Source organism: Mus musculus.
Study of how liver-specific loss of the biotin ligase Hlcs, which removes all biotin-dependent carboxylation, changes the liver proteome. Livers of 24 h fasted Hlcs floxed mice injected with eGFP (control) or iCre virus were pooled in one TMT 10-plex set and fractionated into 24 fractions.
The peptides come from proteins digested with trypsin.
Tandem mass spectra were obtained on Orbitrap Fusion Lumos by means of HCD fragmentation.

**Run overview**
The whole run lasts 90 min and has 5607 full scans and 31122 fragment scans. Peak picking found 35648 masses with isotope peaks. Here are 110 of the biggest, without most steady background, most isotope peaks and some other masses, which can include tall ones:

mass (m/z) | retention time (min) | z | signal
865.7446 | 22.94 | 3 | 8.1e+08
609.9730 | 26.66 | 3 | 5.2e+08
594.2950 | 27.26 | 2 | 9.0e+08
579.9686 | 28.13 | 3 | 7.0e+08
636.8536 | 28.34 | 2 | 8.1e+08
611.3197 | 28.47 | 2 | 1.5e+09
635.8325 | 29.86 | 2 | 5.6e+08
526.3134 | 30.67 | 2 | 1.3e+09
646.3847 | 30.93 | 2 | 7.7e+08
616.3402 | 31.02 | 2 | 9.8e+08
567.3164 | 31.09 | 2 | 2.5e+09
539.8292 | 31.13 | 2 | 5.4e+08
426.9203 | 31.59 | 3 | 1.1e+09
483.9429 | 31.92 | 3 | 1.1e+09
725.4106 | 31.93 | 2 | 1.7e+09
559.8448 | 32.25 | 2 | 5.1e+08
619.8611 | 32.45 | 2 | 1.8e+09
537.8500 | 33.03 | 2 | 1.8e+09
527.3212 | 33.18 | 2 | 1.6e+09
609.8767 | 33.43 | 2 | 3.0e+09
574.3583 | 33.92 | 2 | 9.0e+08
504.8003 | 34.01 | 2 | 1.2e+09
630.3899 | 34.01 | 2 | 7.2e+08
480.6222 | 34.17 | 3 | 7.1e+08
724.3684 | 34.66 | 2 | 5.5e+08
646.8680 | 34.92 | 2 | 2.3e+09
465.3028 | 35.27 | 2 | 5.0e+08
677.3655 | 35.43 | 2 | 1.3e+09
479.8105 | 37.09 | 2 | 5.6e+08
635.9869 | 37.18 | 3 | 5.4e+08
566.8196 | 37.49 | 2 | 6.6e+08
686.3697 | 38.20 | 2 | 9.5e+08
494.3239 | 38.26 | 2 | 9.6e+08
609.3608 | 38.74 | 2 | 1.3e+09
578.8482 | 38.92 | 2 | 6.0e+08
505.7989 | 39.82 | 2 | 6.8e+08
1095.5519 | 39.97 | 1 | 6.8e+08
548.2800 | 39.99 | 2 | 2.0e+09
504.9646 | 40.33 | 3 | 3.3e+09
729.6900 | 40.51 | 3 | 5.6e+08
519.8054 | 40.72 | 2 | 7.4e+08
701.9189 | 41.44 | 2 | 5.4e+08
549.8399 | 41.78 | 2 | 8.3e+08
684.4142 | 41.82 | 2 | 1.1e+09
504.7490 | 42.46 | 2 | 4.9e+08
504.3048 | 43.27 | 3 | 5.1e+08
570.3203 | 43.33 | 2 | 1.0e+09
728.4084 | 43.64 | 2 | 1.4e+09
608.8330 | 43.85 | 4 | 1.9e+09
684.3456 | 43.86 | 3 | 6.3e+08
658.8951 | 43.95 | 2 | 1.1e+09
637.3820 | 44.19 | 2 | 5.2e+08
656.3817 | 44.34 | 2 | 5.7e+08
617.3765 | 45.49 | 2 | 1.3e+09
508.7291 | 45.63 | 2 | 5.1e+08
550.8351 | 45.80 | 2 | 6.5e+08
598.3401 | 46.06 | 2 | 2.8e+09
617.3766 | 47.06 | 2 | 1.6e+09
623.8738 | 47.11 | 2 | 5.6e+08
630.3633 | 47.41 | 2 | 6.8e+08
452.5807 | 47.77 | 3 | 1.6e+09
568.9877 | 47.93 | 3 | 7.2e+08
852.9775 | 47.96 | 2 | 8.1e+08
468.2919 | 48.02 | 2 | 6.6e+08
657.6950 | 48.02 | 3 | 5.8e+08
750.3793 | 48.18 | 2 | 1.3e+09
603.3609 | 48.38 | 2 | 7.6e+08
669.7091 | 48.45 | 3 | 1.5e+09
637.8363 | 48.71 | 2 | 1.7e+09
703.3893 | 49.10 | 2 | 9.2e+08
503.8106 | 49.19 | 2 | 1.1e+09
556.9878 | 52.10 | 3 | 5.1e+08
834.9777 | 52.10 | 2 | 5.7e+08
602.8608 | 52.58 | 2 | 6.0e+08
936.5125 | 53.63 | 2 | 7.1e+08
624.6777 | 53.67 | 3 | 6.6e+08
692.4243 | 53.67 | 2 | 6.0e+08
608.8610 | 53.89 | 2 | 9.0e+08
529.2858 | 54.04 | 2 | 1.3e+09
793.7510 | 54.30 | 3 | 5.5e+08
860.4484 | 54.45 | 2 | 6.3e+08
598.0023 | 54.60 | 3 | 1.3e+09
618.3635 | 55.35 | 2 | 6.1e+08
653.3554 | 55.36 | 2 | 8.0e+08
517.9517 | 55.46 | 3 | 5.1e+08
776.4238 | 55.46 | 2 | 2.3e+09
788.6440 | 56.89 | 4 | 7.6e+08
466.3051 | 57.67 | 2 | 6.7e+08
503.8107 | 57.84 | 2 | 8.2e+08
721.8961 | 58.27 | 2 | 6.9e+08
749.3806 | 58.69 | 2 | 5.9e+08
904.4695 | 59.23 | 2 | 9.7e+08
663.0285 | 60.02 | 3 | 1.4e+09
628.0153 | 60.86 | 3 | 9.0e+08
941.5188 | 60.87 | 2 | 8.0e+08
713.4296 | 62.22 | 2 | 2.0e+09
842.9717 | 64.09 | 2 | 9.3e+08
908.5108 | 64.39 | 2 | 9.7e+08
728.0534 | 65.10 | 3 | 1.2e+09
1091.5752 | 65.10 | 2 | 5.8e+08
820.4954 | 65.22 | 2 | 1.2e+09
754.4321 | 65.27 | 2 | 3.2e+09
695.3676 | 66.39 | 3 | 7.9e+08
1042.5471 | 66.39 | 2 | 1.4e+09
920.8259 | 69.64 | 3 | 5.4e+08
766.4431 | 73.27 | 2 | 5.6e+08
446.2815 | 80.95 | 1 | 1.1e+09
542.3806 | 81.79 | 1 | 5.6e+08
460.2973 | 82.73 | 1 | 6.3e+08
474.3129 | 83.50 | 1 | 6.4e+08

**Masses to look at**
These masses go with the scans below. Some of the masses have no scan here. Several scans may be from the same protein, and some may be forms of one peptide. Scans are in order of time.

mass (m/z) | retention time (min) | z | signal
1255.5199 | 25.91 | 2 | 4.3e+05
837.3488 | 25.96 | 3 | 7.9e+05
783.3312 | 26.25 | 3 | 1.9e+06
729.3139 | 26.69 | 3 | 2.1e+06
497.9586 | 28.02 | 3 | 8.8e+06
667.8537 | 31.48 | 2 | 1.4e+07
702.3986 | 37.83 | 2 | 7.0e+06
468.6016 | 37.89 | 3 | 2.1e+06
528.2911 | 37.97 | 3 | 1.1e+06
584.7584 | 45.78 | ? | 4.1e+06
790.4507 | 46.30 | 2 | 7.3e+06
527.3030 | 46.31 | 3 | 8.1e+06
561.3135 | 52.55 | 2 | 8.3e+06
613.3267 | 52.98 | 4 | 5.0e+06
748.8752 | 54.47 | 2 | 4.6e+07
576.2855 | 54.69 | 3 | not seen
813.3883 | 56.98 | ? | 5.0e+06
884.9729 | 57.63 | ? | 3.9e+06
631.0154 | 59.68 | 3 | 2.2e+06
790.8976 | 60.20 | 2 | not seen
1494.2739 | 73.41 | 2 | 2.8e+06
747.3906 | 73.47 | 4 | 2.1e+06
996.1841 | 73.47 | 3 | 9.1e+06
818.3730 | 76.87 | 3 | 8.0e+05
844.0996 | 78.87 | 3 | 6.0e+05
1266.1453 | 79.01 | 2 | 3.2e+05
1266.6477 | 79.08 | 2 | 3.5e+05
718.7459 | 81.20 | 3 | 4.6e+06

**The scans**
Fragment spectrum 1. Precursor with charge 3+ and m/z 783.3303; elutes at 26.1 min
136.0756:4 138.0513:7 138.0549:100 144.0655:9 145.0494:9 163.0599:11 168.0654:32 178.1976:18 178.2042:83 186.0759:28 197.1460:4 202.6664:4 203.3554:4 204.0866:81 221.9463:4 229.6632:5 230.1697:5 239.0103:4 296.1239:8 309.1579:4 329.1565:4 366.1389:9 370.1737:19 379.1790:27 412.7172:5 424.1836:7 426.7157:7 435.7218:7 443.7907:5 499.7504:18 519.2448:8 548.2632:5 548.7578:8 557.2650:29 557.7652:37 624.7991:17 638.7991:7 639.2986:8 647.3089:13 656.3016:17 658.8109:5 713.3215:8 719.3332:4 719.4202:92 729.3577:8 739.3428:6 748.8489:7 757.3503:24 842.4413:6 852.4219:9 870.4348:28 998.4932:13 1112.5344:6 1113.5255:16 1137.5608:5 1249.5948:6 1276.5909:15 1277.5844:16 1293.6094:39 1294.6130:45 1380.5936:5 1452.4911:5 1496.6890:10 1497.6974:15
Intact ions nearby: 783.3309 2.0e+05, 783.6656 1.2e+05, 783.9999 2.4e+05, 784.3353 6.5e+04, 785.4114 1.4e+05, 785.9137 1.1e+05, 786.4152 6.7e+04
Peptide matches: no confident match

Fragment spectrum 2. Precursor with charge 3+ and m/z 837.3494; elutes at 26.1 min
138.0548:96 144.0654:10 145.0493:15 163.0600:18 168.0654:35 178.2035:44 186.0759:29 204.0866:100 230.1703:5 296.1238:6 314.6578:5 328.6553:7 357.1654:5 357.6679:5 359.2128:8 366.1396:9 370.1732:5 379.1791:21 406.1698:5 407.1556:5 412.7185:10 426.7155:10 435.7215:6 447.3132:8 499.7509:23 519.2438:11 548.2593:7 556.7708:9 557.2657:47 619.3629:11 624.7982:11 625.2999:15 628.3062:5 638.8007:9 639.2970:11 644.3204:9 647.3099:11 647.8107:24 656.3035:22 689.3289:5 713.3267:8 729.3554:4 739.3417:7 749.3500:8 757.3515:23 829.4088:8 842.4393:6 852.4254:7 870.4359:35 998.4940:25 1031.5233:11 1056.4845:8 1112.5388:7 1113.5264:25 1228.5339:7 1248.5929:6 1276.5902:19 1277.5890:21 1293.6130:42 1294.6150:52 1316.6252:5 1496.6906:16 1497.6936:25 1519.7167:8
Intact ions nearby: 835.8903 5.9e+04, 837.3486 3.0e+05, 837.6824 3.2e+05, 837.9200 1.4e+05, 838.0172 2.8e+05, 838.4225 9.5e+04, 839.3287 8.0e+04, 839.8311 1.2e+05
Peptide matches:
1. [+229.1629]-EAATGPN[+1419.5022]DS | fairly confident, 90%
Protein: Transcription factor Sp9 (Sp9, Q64HY3)
Interpreted peaks: b1 at 359.21, b7 at 870.44, b7-H2O at 852.43, HexNAc fragment oxonium at 138.05, HexNAc fragment oxonium at 144.07, HexNAc-2H2O oxonium at 168.07, HexNAc-H2O oxonium at 186.08, HexNAc oxonium at 204.09, HexHexNAc oxonium at 366.14, Y1++ at 647.31, Y1 at 1293.61, Y2 at 1496.69, internal TGPN at 370.17, intact tag at 230.17, Y1 isotope at 1294.62, Y2 isotope at 1497.69

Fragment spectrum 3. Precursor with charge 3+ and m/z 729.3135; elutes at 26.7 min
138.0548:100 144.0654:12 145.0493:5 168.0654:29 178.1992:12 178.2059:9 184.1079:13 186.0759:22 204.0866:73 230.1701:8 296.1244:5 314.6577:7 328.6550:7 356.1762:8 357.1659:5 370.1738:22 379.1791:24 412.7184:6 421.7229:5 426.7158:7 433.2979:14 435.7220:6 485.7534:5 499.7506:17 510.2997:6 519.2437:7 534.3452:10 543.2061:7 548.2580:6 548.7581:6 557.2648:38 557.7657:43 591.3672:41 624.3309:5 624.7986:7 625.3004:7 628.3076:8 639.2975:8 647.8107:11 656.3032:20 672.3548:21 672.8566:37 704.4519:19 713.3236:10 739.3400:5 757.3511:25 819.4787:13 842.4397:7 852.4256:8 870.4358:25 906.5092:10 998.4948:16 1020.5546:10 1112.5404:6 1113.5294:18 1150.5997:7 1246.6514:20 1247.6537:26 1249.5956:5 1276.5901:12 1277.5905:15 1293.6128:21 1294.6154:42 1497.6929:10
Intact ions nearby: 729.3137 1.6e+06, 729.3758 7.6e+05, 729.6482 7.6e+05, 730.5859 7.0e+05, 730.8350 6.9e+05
Peptide matches: no reliable match

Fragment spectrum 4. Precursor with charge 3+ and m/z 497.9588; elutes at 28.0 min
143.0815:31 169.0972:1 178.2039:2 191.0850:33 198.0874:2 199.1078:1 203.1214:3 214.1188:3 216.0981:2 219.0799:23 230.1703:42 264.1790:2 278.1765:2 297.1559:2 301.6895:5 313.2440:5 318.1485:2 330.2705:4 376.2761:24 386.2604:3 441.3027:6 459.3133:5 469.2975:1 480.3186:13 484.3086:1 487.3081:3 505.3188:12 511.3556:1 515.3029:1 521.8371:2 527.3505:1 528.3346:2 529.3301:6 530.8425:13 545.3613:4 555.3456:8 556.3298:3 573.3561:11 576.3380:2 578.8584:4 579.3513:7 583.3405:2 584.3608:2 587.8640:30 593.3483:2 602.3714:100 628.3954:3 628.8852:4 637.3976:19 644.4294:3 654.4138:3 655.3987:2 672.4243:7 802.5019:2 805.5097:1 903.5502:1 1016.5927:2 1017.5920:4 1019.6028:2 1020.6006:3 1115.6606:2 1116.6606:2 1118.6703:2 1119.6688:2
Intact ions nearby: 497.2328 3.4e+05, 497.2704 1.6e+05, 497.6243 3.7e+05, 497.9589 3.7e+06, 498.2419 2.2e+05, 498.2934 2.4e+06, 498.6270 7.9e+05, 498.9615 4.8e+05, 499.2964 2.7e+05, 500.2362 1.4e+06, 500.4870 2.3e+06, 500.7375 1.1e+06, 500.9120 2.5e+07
Peptide matches:
1. SMVNTK[+229.1629]PEK[+229.1629] | confident, 99%
Protein: Hsp90 co-chaperone Cdc37 (Cdc37, Q61081)
Interpreted peaks: y1 at 376.28, y2 at 505.32, y3 at 602.37, y3++ at 301.69, y4++ at 480.32, y5++ at 530.84, y6++ at 587.86, y7++ at 637.40, b2 at 219.08, b3 at 318.15, y2-H2O at 487.31, y3-H2O at 584.36, y5-H2O++ at 521.84, y6-H2O++ at 578.86, y6-NH3++ at 579.35, y7-H2O++ at 628.40, y7-NH3++ at 628.89, a2 at 191.09, internal NT-H2O at 198.09, internal VN at 214.12, internal NT at 216.10, internal TK[+229.1629]-H2O at 441.30, internal TK[+229.1629] at 459.31, internal NTK[+229.1629]-H2O at 555.35, internal NTK[+229.1629] at 573.36, internal VNTK[+229.1629] at 672.42, intact tag at 230.17

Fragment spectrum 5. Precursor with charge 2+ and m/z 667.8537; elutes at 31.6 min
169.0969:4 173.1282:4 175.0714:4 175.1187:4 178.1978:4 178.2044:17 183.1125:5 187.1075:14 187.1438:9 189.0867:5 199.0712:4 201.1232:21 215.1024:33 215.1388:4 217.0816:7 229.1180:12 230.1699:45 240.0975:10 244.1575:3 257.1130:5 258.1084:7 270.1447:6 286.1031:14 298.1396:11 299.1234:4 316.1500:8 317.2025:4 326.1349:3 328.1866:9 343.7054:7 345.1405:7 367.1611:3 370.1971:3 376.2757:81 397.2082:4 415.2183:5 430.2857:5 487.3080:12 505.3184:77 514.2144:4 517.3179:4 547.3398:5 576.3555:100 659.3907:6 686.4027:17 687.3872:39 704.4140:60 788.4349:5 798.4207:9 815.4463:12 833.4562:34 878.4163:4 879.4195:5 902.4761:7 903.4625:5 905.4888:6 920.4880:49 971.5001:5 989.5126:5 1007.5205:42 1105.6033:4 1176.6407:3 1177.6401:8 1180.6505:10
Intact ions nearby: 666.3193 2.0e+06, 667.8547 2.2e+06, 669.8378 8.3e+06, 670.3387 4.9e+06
Peptide matches:
1. VDLSSEQAEK[+229.1629] | confident, 99%
Protein: Protein FAM98B (Fam98b, Q80VD1)
Interpreted peaks: y1 at 376.28, y2 at 505.32, y3 at 576.36, y4 at 704.41, y5 at 833.46, y6 at 920.49, y7 at 1007.52, b2 at 215.10, b3 at 328.19, b4 at 415.22, y2-H2O at 487.31, y4-H2O at 686.40, y4-NH3 at 687.39, y5-H2O at 815.45, y6-H2O at 902.48, y6-NH3 at 903.46, y7-H2O at 989.51, b4-H2O at 397.21, a2 at 187.11, internal LS-CO at 173.13, internal SS at 175.07, internal LS-H2O at 183.11, internal SE-CO at 189.09, internal SE-H2O at 199.07, internal LS at 201.12, internal SE at 217.08, internal DL at 229.12, internal EQ-H2O at 240.10, internal EQ at 258.11, internal DLS-H2O at 298.14, internal DLS at 316.15, internal SEQ at 345.14, intact tag at 230.17

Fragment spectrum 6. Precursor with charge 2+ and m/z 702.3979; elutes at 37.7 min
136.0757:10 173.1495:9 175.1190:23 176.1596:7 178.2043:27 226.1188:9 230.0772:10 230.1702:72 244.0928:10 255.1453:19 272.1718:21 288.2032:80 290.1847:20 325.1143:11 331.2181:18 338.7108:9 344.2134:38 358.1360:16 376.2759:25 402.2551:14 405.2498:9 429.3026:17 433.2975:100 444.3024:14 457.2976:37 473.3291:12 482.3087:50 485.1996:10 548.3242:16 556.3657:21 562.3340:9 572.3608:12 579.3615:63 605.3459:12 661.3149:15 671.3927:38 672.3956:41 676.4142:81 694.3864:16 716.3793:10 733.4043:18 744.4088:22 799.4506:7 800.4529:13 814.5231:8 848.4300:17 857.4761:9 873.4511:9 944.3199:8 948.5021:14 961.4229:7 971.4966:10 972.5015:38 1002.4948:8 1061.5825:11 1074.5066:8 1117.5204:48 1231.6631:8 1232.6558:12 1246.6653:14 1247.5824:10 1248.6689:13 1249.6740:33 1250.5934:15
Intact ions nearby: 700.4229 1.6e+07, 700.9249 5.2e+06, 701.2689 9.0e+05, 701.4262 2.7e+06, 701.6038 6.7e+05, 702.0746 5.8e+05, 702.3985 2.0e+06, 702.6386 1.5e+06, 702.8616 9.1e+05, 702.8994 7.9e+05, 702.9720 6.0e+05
Peptide matches:
1. [+229.1629]-NLVDQGN[+0.9840]GK[+229.1629] | confident, 99%
Protein: Cysteine dioxygenase type 1 (Cdo1, P60334)
Interpreted peaks: y1 at 376.28, y2 at 433.30, y3 at 548.32, y4 at 605.35, y5 at 733.40, y6 at 848.43, b1 at 344.21, b2 at 457.30, b3 at 556.37, b4 at 671.39, b5 at 799.45, b7 at 971.50, y5-NH3 at 716.38, a2 at 429.30, internal GN[+0.9840]G at 230.08, internal QGN[+0.9840]G at 358.14, intact tag at 230.17

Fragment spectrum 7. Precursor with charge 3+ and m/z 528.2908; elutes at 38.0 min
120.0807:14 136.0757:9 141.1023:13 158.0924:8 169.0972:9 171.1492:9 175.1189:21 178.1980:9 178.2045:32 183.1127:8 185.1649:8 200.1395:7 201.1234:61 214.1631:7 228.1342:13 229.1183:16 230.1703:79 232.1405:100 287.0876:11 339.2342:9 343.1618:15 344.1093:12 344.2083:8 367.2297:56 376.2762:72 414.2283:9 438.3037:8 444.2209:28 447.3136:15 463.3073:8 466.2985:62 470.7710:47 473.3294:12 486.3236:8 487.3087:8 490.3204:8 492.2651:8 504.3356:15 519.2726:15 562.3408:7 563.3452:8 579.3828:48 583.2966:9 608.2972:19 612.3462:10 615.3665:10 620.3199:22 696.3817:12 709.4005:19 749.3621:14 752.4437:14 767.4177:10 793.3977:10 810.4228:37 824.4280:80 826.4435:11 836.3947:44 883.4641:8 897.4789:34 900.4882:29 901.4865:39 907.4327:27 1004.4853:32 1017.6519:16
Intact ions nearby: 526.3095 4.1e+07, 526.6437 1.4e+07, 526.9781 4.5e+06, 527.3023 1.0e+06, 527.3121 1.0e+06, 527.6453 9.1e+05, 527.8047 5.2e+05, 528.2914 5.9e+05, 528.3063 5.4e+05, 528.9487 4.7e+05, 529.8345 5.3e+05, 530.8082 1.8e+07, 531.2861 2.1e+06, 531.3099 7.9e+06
Peptide matches:
1. [+229.1629]-HVLPASETAC[+57.0215]LR | confident, 99%
Protein: Protein canopy homolog 4 (Cnpy4, Q8BQ47)
Interpreted peaks: y1 at 175.12, y4 at 519.27, y5 at 620.32, y6 at 749.36, y7 at 836.39, y8 at 907.43, y9 at 1004.49, b1 at 367.23, b2 at 466.30, b3 at 579.38, y1-NH3 at 158.09, a1 at 339.23, a2 at 438.30, intact tag at 230.17

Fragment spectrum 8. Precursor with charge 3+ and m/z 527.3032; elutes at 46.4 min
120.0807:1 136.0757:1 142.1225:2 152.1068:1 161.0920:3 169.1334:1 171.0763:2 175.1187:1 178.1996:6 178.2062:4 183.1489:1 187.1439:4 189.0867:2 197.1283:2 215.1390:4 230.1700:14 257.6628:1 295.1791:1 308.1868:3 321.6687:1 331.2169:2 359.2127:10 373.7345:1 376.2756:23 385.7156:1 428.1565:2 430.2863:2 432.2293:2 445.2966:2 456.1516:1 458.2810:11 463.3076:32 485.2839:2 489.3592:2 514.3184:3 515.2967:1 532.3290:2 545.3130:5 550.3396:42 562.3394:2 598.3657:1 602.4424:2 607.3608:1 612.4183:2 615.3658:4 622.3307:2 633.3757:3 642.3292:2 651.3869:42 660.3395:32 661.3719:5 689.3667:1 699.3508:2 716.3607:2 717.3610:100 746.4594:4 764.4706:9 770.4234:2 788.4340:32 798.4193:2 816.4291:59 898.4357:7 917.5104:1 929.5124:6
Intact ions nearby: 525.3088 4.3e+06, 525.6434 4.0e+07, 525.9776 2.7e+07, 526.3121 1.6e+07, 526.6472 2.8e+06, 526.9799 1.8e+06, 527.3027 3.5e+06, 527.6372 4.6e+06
Peptide matches:
1. [+229.1629]-EVSDGVLTSSK[+229.1629] | confident, 99%
Protein: Perilipin-2 (Plin2, P43883)
Interpreted peaks: y1 at 376.28, y2 at 463.31, y3 at 550.34, y4 at 651.39, y5 at 764.47, b1 at 359.21, b2 at 458.28, b3 at 545.31, b4 at 660.34, b5 at 717.36, b6 at 816.43, b7 at 929.51, y2-H2O at 445.30, y3-H2O at 532.33, y4-H2O at 633.38, y5-H2O at 746.46, y5-H2O++ at 373.73, b4-H2O at 642.33, b5-H2O at 699.35, b6-H2O at 798.42, a1 at 331.22, a2 at 430.29, a5 at 689.37, a6 at 788.43, internal TS-CO at 161.09, internal TS-H2O at 171.08, internal LT-CO at 187.14, internal TS at 189.09, internal LT-H2O at 197.13, internal LT at 215.14, intact tag at 230.17

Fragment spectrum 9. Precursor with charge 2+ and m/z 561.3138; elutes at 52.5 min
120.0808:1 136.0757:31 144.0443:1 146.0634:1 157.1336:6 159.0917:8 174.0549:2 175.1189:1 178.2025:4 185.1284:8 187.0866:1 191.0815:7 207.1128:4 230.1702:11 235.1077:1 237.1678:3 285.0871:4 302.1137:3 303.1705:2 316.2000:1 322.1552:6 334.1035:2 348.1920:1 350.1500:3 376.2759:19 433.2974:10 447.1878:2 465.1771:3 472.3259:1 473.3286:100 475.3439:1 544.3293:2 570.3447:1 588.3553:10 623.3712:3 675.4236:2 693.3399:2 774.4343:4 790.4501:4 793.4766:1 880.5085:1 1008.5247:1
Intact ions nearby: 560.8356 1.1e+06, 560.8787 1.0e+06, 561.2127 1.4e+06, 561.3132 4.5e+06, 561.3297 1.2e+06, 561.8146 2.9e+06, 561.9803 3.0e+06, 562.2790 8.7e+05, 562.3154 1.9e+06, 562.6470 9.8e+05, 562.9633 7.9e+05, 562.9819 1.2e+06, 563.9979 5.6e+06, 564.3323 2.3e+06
Peptide matches:
1. IAYWDPK[+229.1629] | confident, 99%
Protein: Alpha-tocopherol transfer protein (Ttpa, Q8BWP5)
Interpreted peaks: y1 at 376.28, y2 at 473.33, y3 at 588.36, y4 at 774.43, b2 at 185.13, b3 at 348.19, y3-H2O at 570.34, a2 at 157.13, internal AY-CO at 207.11, internal AY at 235.11, internal WD at 302.11, internal YW-CO at 322.16, internal YW at 350.15, internal YWD at 465.18, Imm-Y at 136.08, Imm-W at 159.09, intact tag at 230.17

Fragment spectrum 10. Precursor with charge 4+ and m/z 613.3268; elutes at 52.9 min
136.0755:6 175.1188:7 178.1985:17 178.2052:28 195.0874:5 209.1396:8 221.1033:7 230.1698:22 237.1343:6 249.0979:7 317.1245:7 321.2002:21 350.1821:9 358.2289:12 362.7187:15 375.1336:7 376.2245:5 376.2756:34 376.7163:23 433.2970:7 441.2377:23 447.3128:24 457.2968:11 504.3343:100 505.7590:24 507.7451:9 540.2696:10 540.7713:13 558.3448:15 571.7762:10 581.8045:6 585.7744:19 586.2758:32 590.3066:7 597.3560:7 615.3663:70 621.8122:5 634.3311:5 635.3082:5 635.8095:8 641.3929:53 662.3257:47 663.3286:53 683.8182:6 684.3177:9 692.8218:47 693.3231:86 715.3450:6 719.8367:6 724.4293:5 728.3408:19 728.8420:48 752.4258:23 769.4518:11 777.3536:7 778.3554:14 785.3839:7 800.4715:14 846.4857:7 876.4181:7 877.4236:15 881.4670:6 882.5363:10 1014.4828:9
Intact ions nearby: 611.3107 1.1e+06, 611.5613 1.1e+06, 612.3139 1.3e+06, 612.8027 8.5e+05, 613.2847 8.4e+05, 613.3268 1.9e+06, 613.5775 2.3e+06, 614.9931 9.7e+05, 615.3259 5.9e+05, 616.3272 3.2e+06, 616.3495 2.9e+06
Peptide matches:
1. [+229.1629]-GAVTGHEEC[+57.0215]VDALLQHGAK[+229.1629] | confident, 99%
Protein: Serine/threonine-protein phosphatase 6 regulatory ankyrin repeat subunit A (Ankrd28, Q505D1)
Interpreted peaks: y1 at 376.28, y2 at 447.31, y3 at 504.33, y4 at 641.39, y4++ at 321.20, y5 at 769.45, y6 at 882.54, b2 at 358.23, b3 at 457.30, b4 at 558.34, b5 at 615.37, b6 at 752.43, b6++ at 376.72, b7 at 881.47, b7++ at 441.24, b8++ at 505.76, b9++ at 585.77, b10++ at 635.31, b11++ at 692.82, b12++ at 728.34, b5-H2O at 597.36, b11-H2O++ at 683.82, a6 at 724.43, internal GH at 195.09, internal C[+57.0215]VD at 375.13, intact tag at 230.17, b10++ isotope at 635.81, b11-H2O++ isotope at 684.32

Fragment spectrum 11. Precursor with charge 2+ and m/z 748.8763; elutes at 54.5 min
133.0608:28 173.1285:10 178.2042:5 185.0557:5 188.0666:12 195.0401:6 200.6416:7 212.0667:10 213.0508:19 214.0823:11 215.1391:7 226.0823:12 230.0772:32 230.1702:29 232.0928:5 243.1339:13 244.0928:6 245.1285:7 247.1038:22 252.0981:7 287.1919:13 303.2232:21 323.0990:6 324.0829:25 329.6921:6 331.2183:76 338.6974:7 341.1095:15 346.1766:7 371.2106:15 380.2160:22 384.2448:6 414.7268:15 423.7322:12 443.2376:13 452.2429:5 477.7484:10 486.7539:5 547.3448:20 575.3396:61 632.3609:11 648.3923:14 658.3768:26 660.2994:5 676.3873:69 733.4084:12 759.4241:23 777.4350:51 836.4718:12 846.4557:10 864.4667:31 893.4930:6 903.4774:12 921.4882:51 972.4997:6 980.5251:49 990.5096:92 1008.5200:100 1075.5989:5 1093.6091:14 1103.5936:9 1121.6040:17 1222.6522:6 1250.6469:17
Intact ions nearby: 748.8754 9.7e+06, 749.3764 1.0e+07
Peptide matches:
1. [+229.1629]-TPFTTSGSLENN | confident, 99%
Protein: Cysteine dioxygenase type 1 (Cdo1, P60334)
Interpreted peaks: y1 at 133.06, y2 at 247.10, b1 at 331.22, b3 at 575.34, b4 at 676.39, b5 at 777.44, b6 at 864.47, b7 at 921.49, b8 at 1008.52, b9 at 1121.60, b10 at 1250.65, y2-NH3 at 230.08, b4-H2O at 658.38, b5-H2O at 759.42, b6-H2O at 846.46, b7-H2O at 903.48, b8-H2O at 990.51, b9-H2O at 1103.59, a1 at 303.22, a3 at 547.34, a4 at 648.39, a6 at 836.47, a7 at 893.49, a8 at 980.53, a9 at 1093.61, a10 at 1222.65, internal SGS-H2O at 214.08, internal LE-CO at 215.14, internal EN-H2O at 226.08, internal SGS at 232.09, internal LE at 243.13, internal EN at 244.09, internal PF at 245.13, internal PFT at 346.18, intact tag at 230.17

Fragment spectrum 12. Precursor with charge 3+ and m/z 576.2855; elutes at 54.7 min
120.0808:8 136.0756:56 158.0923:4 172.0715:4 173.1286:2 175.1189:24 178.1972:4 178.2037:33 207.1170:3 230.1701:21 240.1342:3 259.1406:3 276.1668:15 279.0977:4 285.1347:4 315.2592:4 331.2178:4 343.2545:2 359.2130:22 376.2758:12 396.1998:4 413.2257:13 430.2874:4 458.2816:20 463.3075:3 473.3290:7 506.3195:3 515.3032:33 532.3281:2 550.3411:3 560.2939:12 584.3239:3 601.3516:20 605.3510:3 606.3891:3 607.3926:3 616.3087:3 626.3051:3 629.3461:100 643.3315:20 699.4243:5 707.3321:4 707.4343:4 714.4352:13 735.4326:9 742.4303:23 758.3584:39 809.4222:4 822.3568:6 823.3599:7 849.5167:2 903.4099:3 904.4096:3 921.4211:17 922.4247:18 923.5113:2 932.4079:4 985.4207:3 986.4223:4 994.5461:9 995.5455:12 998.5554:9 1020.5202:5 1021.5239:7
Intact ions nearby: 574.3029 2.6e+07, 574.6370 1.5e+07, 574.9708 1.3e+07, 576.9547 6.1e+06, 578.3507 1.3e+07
Peptide matches:
1. [+229.1629]-EVGNLYDM[+15.9949]FHTR | confident, 99%
Protein: Deoxynucleoside triphosphate triphosphohydrolase SAMHD1 (Samhd1, Q60710)
Interpreted peaks: y1 at 175.12, y2 at 276.17, y3 at 413.23, y3++ at 207.12, y4 at 560.29, y5 at 707.33, y6 at 822.36, y7 at 985.42, b1 at 359.21, b2 at 458.28, b3 at 515.30, b4 at 629.35, b5 at 742.43, b7 at 1020.52, y1-NH3 at 158.09, y2-NH3 at 259.14, y3-NH3 at 396.20, y5-CH4SO at 643.33, y6-CH4SO at 758.36, y7-CH4SO at 921.42, a1 at 331.22, a2 at 430.29, a4 at 601.35, a5 at 714.44, internal GN at 172.07, internal YD at 279.10, internal FH at 285.13, Imm-F at 120.08, Imm-Y at 136.08, intact tag at 230.17, y7-CH4SO isotope at 922.42, y7 isotope at 986.42

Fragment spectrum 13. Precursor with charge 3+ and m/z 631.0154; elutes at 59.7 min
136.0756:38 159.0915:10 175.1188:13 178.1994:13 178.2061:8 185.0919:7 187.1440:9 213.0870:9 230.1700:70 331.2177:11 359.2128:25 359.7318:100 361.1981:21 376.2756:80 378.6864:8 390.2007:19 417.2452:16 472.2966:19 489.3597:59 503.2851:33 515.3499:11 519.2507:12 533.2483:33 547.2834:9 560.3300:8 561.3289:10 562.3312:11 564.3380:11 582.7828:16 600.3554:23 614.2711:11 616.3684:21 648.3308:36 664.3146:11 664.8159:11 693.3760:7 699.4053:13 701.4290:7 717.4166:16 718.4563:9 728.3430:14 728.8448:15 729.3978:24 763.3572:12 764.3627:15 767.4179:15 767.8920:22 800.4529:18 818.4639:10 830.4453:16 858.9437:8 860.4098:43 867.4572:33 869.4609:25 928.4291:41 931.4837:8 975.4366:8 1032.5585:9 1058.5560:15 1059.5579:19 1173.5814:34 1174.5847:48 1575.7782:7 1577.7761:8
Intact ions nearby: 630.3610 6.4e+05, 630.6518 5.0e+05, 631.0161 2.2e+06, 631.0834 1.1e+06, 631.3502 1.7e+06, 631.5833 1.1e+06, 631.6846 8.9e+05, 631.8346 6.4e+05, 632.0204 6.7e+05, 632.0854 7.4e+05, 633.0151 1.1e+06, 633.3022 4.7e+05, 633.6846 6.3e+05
Peptide matches:
1. [+229.1629]-ELQETLDDWRK[+229.1629] | confident, 99%
Protein: Ubiquitin-like modifier-activating enzyme 7 (Uba7, Q9DBK7)
Interpreted peaks: y1 at 376.28, y3 at 718.46, y3++ at 359.73, y4++ at 417.25, b1 at 359.21, b2 at 472.30, b3 at 600.36, b4 at 729.40, b5 at 830.45, b7 at 1058.56, b8 at 1173.58, y2-NH3 at 515.35, y3-NH3 at 701.43, y5-NH3 at 931.48, a1 at 331.22, Imm-W at 159.09, intact tag at 230.17, b7 isotope at 1059.56, b8 isotope at 1174.58

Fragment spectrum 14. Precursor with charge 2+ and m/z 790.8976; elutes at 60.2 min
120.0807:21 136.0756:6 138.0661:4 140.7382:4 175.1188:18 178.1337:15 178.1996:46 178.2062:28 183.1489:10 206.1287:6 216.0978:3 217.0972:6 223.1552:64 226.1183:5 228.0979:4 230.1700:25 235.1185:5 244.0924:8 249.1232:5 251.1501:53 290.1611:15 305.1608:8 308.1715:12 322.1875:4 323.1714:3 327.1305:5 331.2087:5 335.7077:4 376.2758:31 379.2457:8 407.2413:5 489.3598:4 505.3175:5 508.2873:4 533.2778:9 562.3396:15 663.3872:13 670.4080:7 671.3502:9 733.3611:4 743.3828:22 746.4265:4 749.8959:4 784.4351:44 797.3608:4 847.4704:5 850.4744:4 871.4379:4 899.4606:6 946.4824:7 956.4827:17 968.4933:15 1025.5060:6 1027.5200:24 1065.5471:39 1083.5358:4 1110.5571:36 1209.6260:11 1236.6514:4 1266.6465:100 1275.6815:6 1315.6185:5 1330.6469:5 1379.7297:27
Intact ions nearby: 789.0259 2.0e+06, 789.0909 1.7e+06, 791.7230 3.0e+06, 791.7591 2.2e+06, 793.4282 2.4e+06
Peptide matches:
1. HLGVM[+15.9949]AGDIYSVFR | confident, 99%
Protein: Perilipin-2 (Plin2, P43883)
Interpreted peaks: y1 at 175.12, y2 at 322.19, y4 at 508.29, y5 at 671.35, y6 at 784.44, y7 at 899.46, y8 at 956.48, y9 at 1027.52, y12 at 1330.65, b2 at 251.15, b3 at 308.17, b4 at 407.24, b8 at 797.36, y2-NH3 at 305.16, y10-CH4SO at 1110.56, y11-CH4SO at 1209.63, y12-CH4SO at 1266.65, y13-CH4SO at 1379.73, b3-H2O at 290.16, b8-CH4SO at 733.36, a2 at 223.16, a4 at 379.25, internal AGD at 244.09, Imm-F at 120.08, Imm-Y at 136.08

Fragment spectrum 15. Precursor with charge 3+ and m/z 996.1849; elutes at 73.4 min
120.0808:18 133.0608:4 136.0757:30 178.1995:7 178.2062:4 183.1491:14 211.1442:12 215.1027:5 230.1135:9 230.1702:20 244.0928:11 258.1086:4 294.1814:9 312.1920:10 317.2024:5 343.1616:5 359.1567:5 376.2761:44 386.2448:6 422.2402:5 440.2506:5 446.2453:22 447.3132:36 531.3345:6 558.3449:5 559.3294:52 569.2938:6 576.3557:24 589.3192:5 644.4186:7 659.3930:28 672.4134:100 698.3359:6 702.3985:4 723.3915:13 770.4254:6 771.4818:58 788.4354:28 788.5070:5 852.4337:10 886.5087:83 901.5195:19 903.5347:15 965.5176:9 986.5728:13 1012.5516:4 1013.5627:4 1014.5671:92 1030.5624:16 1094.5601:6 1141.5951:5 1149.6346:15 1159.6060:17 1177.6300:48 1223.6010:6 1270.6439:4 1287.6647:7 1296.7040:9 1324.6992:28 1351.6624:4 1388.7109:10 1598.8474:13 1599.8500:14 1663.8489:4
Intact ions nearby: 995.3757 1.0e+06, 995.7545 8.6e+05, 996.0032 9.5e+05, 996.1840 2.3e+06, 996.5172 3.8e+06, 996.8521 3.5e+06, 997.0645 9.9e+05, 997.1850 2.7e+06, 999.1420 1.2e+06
Peptide matches:
1. [+229.1629]-SELLVDQYFPLTQEELEM[+15.9949]EAK[+229.1629] | confident, 99%
Protein: Perilipin-2 (Plin2, P43883)
Interpreted peaks: y1 at 376.28, y2 at 447.31, y3 at 576.36, y4 at 723.39, y5 at 852.43, y6 at 965.52, y7 at 1094.56, y8 at 1223.60, y9 at 1351.66, b1 at 317.20, b2 at 446.25, b3 at 559.33, b4 at 672.41, b5 at 771.48, b6 at 886.51, b7 at 1014.57, b8 at 1177.63, b9 at 1324.70, y3-H2O at 558.34, y4-CH4SO at 659.39, y5-CH4SO at 788.44, y6-CH4SO at 901.52, y7-CH4SO at 1030.56, y8-CH4SO at 1159.61, y9-CH4SO at 1287.66, y10-CH4SO at 1388.71, y12-CH4SO at 1598.85, a3 at 531.33, a4 at 644.42, a7 at 986.57, a8 at 1149.63, a9 at 1296.70, internal PL-CO at 183.15, internal PL at 211.14, internal VD at 215.10, internal TQ at 230.11, internal DQ at 244.09, internal QE at 258.11, internal PLT-H2O at 294.18, internal PLT at 312.19, internal VDQ at 343.16, internal TQE at 359.16, internal PLTQ at 440.25, internal PLTQE at 569.29, internal PLTQEE at 698.34, Imm-F at 120.08, Imm-Y at 136.08, intact tag at 230.17, y12-CH4SO isotope at 1599.85

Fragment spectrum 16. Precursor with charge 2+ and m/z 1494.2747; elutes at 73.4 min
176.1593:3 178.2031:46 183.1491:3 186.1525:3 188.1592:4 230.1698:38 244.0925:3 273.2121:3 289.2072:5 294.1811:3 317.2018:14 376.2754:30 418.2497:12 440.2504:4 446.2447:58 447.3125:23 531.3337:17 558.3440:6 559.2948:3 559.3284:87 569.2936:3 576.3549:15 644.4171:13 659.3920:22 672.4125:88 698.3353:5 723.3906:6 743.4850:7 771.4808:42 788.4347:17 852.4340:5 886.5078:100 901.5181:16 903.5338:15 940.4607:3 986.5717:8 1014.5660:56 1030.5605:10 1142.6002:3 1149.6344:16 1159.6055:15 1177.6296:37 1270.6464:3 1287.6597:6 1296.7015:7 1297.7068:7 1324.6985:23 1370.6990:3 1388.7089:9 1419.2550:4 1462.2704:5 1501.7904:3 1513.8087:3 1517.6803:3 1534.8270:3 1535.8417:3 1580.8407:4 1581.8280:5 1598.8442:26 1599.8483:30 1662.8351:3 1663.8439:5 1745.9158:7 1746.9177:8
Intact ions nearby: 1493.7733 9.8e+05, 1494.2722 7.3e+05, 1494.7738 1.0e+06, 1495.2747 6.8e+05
Peptide matches:
1. [+229.1629]-SELLVDQYFPLTQEELEM[+15.9949]EAK[+229.1629] via the M+1 peak | confident, 99%
Protein: Perilipin-2 (Plin2, P43883)
Interpreted peaks: y1 at 376.28, y2 at 447.31, y3 at 576.35, y4 at 723.39, y5 at 852.43, y12 at 1662.84, b1 at 317.20, b2 at 446.24, b3 at 559.33, b4 at 672.41, b5 at 771.48, b6 at 886.51, b7 at 1014.57, b8 at 1177.63, b9 at 1324.70, b11 at 1534.83, y3-H2O at 558.34, y4-CH4SO at 659.39, y5-CH4SO at 788.43, y6-CH4SO at 901.52, y7-CH4SO at 1030.56, y8-CH4SO at 1159.61, y9-CH4SO at 1287.66, y10-CH4SO at 1388.71, y11-CH4SO at 1501.79, y12-CH4SO at 1598.84, b13-H2O at 1745.92, b13-NH3 at 1746.92, a1 at 289.21, a2 at 418.25, a3 at 531.33, a4 at 644.42, a5 at 743.49, a7 at 986.57, a8 at 1149.63, a9 at 1296.70, internal DQ at 244.09, internal PLTQ at 440.25, internal PLTQE at 569.29, internal PLTQEE at 698.34, intact tag at 230.17, a9 isotope at 1297.71, b11 isotope at 1535.84, y12-CH4SO isotope at 1599.85, y12 isotope at 1663.84

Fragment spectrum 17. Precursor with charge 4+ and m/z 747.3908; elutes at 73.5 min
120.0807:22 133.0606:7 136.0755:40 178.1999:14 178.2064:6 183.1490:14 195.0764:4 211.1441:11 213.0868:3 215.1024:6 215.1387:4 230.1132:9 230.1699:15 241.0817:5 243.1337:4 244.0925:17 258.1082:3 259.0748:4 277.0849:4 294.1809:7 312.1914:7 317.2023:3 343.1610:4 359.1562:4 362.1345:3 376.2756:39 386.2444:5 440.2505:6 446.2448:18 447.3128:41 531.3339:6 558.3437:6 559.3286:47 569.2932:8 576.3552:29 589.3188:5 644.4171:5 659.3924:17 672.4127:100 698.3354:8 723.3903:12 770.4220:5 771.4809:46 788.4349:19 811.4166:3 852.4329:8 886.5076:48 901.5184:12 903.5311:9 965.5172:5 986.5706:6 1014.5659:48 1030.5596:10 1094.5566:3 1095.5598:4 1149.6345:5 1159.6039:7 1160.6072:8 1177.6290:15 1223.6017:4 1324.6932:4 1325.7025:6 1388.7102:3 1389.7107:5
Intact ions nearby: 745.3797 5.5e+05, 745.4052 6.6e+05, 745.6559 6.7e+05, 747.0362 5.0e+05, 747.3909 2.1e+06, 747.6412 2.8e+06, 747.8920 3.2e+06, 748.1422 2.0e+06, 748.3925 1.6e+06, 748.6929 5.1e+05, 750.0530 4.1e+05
Same neutral mass as scan 15, in a different charge state and at about the same time. The peaks in common include that scan's y1, y2, y3, y4, y5, y6, y7 and y8.
Peptide matches:
1. [+229.1629]-SELLVDQYFPLTQEELEM[+15.9949]EAK[+229.1629] | confident, 99%
Protein: Perilipin-2 (Plin2, P43883)
Interpreted peaks: y1 at 376.28, y2 at 447.31, y3 at 576.36, y4 at 723.39, y5 at 852.43, y6 at 965.52, y7 at 1094.56, y8 at 1223.60, b1 at 317.20, b2 at 446.24, b3 at 559.33, b4 at 672.41, b5 at 771.48, b6 at 886.51, b7 at 1014.57, b8 at 1177.63, b9 at 1324.69, y3-H2O at 558.34, y4-CH4SO at 659.39, y5-CH4SO at 788.43, y6-CH4SO at 901.52, y7-CH4SO at 1030.56, y8-CH4SO at 1159.60, y10-CH4SO at 1388.71, b8-NH3 at 1160.61, a3 at 531.33, a4 at 644.42, a7 at 986.57, a8 at 1149.63, internal PL-CO at 183.15, internal PL at 211.14, internal VD at 215.10, internal LT at 215.14, internal TQ at 230.11, internal EL at 243.13, internal DQ at 244.09, internal QE at 258.11, internal EM[+15.9949]-H2O at 259.07, internal EM[+15.9949] at 277.08, internal PLT-H2O at 294.18, internal PLT at 312.19, internal VDQ at 343.16, internal TQE at 359.16, internal PLTQ at 440.25, internal PLTQE at 569.29, internal PLTQEE at 698.34, Imm-F at 120.08, Imm-Y at 136.08, intact tag at 230.17, y7 isotope at 1095.56, b9 isotope at 1325.70, y10-CH4SO isotope at 1389.71

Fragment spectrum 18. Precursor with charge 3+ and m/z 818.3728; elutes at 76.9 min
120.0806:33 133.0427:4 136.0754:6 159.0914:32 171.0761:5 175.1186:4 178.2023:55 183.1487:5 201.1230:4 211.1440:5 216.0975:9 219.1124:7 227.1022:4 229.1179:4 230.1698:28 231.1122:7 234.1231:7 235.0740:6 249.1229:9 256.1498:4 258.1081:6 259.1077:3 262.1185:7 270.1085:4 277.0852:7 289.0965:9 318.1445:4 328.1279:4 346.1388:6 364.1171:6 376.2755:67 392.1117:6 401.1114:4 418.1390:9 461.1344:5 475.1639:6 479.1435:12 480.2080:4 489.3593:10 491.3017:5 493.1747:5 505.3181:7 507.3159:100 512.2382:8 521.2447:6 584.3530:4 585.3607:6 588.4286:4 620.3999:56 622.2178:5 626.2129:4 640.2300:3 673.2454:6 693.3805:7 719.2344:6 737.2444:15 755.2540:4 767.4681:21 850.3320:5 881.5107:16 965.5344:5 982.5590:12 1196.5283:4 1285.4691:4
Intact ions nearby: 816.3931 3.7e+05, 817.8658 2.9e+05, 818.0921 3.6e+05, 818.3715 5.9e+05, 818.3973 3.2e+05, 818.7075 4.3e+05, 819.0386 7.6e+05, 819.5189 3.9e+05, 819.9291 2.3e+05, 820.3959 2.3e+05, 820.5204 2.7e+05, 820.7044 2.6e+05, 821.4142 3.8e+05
Peptide matches:
1. EFSM[+15.9949]EDIC[+57.0215]QEWTNFIMK[+229.1629] | confident, 99%
Protein: Alpha-tocopherol transfer protein (Ttpa, Q8BWP5)
Interpreted peaks: y1 at 376.28, y2 at 507.32, y3 at 620.40, y4 at 767.47, y5 at 881.51, y6 at 982.56, b5 at 640.23, b6 at 755.25, b10 at 1285.47, y6-NH3 at 965.53, b2-H2O at 259.11, b3-H2O at 346.14, b4-H2O at 493.17, b5-H2O at 622.22, b6-H2O at 737.24, b7-H2O at 850.33, a2 at 249.12, internal DI-CO at 201.12, internal TN at 216.10, internal DI at 229.12, internal NF-CO at 234.12, internal SM[+15.9949] at 235.07, internal QE at 258.11, internal NF at 262.12, internal M[+15.9949]E at 277.09, internal C[+57.0215]Q at 289.10, internal SM[+15.9949]E at 364.12, internal M[+15.9949]ED at 392.11, internal C[+57.0215]QE at 418.14, internal SM[+15.9949]ED at 479.14, Imm-F at 120.08, Imm-C(cam) at 133.04, Imm-W at 159.09, intact tag at 230.17

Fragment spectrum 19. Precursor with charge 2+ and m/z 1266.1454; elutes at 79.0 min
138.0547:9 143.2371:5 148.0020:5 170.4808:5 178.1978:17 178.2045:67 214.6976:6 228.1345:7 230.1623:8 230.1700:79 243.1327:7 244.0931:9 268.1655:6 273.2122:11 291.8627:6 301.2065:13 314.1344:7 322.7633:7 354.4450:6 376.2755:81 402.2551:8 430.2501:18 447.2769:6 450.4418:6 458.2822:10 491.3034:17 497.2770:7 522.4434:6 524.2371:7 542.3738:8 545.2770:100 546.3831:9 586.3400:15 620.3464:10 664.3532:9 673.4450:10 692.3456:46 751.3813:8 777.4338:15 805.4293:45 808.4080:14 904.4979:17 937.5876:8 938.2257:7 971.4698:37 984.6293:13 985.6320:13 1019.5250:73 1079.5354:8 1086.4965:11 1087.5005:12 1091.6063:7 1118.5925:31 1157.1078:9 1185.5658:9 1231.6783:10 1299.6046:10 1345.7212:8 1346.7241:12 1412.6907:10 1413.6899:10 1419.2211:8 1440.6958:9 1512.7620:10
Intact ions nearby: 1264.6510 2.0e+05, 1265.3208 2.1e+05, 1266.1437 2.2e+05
Peptide matches:
1. [+229.1629]-AEDFIVDVINVDYGMEDK[+229.1629] via the M+1 peak | confident, 99%
Protein: Deoxynucleoside triphosphate triphosphohydrolase SAMHD1 (Samhd1, Q60710)
Interpreted peaks: y1 at 376.28, y2 at 491.30, y3 at 620.35, y4 at 751.38, y5 at 808.41, y6 at 971.47, y7 at 1086.50, y8 at 1185.57, y9 at 1299.60, y10 at 1412.69, b1 at 301.21, b2 at 430.25, b3 at 545.28, b4 at 692.35, b5 at 805.43, b6 at 904.50, b7 at 1019.53, b8 at 1118.59, b9 at 1231.68, b10 at 1345.72, a1 at 273.21, a2 at 402.26, a4 at 664.35, a5 at 777.43, internal IN at 228.13, intact tag at 230.17, y7 isotope at 1087.50, b10 isotope at 1346.72, y10 isotope at 1413.69

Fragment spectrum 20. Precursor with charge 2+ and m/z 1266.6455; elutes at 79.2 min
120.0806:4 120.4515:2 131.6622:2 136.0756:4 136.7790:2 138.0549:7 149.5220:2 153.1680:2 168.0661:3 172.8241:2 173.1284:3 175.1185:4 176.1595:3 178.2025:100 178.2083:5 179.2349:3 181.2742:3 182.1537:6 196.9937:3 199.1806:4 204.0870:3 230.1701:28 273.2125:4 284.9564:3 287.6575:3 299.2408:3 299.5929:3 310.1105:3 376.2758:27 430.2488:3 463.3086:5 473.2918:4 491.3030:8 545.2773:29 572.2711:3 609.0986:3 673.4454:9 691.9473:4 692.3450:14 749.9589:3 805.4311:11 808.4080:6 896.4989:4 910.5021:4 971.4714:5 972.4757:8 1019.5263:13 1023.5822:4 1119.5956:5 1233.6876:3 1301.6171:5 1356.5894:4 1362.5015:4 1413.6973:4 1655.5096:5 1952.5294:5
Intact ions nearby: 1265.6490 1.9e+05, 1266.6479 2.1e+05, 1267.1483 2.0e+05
Peptide matches:
1. [+229.1629]-AEDFIVDVINVDYGMEDK[+229.1629] via the M+2 peak | confident, 98%
Protein: Deoxynucleoside triphosphate triphosphohydrolase SAMHD1 (Samhd1, Q60710)
Interpreted peaks: y1 at 376.28, y2 at 491.30, y5 at 808.41, y6 at 971.47, b2 at 430.25, b3 at 545.28, b4 at 692.35, b5 at 805.43, b7 at 1019.53, y2-H2O at 473.29, a1 at 273.21, Imm-F at 120.08, Imm-Y at 136.08, intact tag at 230.17, y6 isotope at 972.48

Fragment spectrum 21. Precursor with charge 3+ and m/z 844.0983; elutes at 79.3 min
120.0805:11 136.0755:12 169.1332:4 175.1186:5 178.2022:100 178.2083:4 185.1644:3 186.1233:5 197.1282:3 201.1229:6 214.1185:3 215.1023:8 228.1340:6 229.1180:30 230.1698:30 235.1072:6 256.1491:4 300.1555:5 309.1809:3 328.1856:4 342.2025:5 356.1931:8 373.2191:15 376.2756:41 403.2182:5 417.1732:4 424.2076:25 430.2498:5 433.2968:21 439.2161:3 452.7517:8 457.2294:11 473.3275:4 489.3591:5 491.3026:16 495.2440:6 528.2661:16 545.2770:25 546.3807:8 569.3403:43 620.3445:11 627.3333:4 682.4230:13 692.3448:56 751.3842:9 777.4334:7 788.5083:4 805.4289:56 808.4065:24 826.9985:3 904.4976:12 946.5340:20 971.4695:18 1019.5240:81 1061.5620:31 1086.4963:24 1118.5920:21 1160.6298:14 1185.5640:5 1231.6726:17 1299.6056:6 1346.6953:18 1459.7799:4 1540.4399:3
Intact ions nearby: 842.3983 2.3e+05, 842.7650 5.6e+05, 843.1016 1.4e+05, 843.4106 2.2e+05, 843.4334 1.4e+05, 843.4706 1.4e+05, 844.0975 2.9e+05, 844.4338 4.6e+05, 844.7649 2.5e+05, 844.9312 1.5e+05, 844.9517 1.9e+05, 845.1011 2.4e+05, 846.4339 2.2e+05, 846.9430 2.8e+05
Peptide matches:
1. [+229.1629]-AEDFIVDVINVDYGMEDK[+229.1629] | confident, 99%
Protein: Deoxynucleoside triphosphate triphosphohydrolase SAMHD1 (Samhd1, Q60710)
Interpreted peaks: y1 at 376.28, y2 at 491.30, y3 at 620.34, y4 at 751.38, y5 at 808.41, y6 at 971.47, y7 at 1086.50, y8 at 1185.56, y9 at 1299.61, b2 at 430.25, b3 at 545.28, b4 at 692.34, b5 at 805.43, b6 at 904.50, b7 at 1019.52, b8 at 1118.59, b9 at 1231.67, a5 at 777.43, internal NV-CO at 186.12, internal NV at 214.12, internal VD at 215.10, internal IN at 228.13, internal IVD at 328.19, Imm-F at 120.08, Imm-Y at 136.08, intact tag at 230.17

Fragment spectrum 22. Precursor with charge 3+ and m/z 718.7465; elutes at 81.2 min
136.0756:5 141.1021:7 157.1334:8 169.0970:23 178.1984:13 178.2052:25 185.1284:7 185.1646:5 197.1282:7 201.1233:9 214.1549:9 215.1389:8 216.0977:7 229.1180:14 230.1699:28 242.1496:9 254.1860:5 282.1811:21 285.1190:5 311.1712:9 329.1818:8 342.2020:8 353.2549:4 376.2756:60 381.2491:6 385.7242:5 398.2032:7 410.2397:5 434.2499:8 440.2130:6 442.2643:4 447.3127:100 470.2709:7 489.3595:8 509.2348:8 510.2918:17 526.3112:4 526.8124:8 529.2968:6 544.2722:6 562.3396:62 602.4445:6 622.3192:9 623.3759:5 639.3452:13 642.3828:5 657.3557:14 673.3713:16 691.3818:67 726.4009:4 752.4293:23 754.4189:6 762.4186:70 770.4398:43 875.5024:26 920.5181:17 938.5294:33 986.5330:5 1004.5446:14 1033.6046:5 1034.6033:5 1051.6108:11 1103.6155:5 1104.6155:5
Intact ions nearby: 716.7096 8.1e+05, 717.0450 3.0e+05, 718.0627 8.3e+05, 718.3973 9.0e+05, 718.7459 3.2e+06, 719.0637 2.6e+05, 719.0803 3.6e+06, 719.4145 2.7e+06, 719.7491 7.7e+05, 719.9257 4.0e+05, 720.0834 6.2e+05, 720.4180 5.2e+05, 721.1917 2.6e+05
Peptide matches:
1. QLSQSLLPAIVELAEDAK[+229.1629] | confident, 99%
Protein: Serine/threonine-protein phosphatase 2A 65 kDa regulatory subunit A alpha isoform (Ppp2r1a, Q76MZ3) (or a close relative)
Interpreted peaks: y1 at 376.28, y2 at 447.31, y3 at 562.34, y4 at 691.38, y5 at 762.42, y6 at 875.50, y7 at 1004.54, y8 at 1103.62, b2 at 242.15, b3 at 329.18, b5 at 544.27, b6 at 657.36, b7 at 770.44, b9 at 938.53, b10 at 1051.61, y4-H2O at 673.37, y7-H2O at 986.53, b3-H2O at 311.17, b4-NH3 at 440.21, b6-H2O at 639.35, b7-H2O at 752.43, b9-H2O at 920.52, b10-H2O at 1033.60, a2 at 214.15, internal PA-CO at 141.10, internal AI-CO at 157.13, internal PA at 169.10, internal AI at 185.13, internal LS at 201.12, internal SQ at 216.10, internal VE at 229.12, internal LPA at 282.18, internal IVE at 342.20, internal PAIV at 381.25, internal QSLL at 442.26, internal PAIVE at 510.29, internal PAIVEL at 623.38, intact tag at 230.17, b10-H2O isotope at 1034.60, y8 isotope at 1104.62

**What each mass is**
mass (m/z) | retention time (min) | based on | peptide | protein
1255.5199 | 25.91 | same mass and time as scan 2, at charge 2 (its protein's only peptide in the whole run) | [+229.1629]-EAATGPN[+1419.5022]DS | Sp9 (rests on one peptide)
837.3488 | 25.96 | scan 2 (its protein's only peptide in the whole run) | [+229.1629]-EAATGPN[+1419.5022]DS | Sp9 (rests on one peptide)
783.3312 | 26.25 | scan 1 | unknown | -
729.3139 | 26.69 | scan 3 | unknown | -
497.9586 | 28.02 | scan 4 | SMVNTK[+229.1629]PEK[+229.1629] | Cdc37
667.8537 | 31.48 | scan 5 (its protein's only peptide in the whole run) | VDLSSEQAEK[+229.1629] | Fam98b (rests on one peptide)
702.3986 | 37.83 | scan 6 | [+229.1629]-NLVDQGN[+0.9840]GK[+229.1629] | Cdo1
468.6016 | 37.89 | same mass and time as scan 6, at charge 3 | [+229.1629]-NLVDQGN[+0.9840]GK[+229.1629] | Cdo1
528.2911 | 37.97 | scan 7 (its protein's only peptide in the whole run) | [+229.1629]-HVLPASETAC[+57.0215]LR | Cnpy4 (rests on one peptide)
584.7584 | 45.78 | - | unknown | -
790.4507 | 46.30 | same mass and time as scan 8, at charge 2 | [+229.1629]-EVSDGVLTSSK[+229.1629] | Plin2
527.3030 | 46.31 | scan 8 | [+229.1629]-EVSDGVLTSSK[+229.1629] | Plin2
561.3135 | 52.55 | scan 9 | IAYWDPK[+229.1629] | Ttpa
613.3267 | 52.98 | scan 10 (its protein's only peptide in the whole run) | [+229.1629]-GAVTGHEEC[+57.0215]VDALLQHGAK[+229.1629] | Ankrd28 (rests on one peptide)
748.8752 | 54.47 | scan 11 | [+229.1629]-TPFTTSGSLENN | Cdo1
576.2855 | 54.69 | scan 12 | [+229.1629]-EVGNLYDM[+15.9949]FHTR | Samhd1
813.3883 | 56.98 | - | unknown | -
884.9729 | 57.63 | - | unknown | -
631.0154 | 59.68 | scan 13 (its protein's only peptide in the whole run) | [+229.1629]-ELQETLDDWRK[+229.1629] | Uba7 (rests on one peptide)
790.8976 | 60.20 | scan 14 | HLGVM[+15.9949]AGDIYSVFR | Plin2
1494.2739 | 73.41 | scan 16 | [+229.1629]-SELLVDQYFPLTQEELEM[+15.9949]EAK[+229.1629] via the M+1 peak | Plin2
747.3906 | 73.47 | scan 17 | [+229.1629]-SELLVDQYFPLTQEELEM[+15.9949]EAK[+229.1629] | Plin2
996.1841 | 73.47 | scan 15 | [+229.1629]-SELLVDQYFPLTQEELEM[+15.9949]EAK[+229.1629] | Plin2
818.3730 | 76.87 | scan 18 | EFSM[+15.9949]EDIC[+57.0215]QEWTNFIMK[+229.1629] | Ttpa
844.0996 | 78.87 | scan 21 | [+229.1629]-AEDFIVDVINVDYGMEDK[+229.1629] | Samhd1
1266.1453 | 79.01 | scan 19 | [+229.1629]-AEDFIVDVINVDYGMEDK[+229.1629] via the M+1 peak | Samhd1
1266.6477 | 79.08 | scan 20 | [+229.1629]-AEDFIVDVINVDYGMEDK[+229.1629] via the M+2 peak | Samhd1
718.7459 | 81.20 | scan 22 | QLSQSLLPAIVELAEDAK[+229.1629] | Ppp2r1a (or a close relative)

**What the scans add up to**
- Scans 6 and 11: 2 peptides of Cysteine dioxygenase type 1 (Cdo1, P60334). These scans cover residues 61-69 and 189-200 of its 200 residues.
- Scans 8, 14, 15, 16 and 17: 3 peptides of Perilipin-2 (Plin2, P43883). These scans cover residues 181-201, 343-356 and 363-373 of its 425 residues.
- Scans 9 and 18: 2 peptides of Alpha-tocopherol transfer protein (Ttpa, Q8BWP5). These scans cover residues 119-125 and 249-265 of its 278 residues.
- Scans 12, 19, 20 and 21: 2 peptides of Deoxynucleoside triphosphate triphosphohydrolase SAMHD1 (Samhd1, Q60710). These scans cover residues 398-409 and 537-554 of its 658 residues.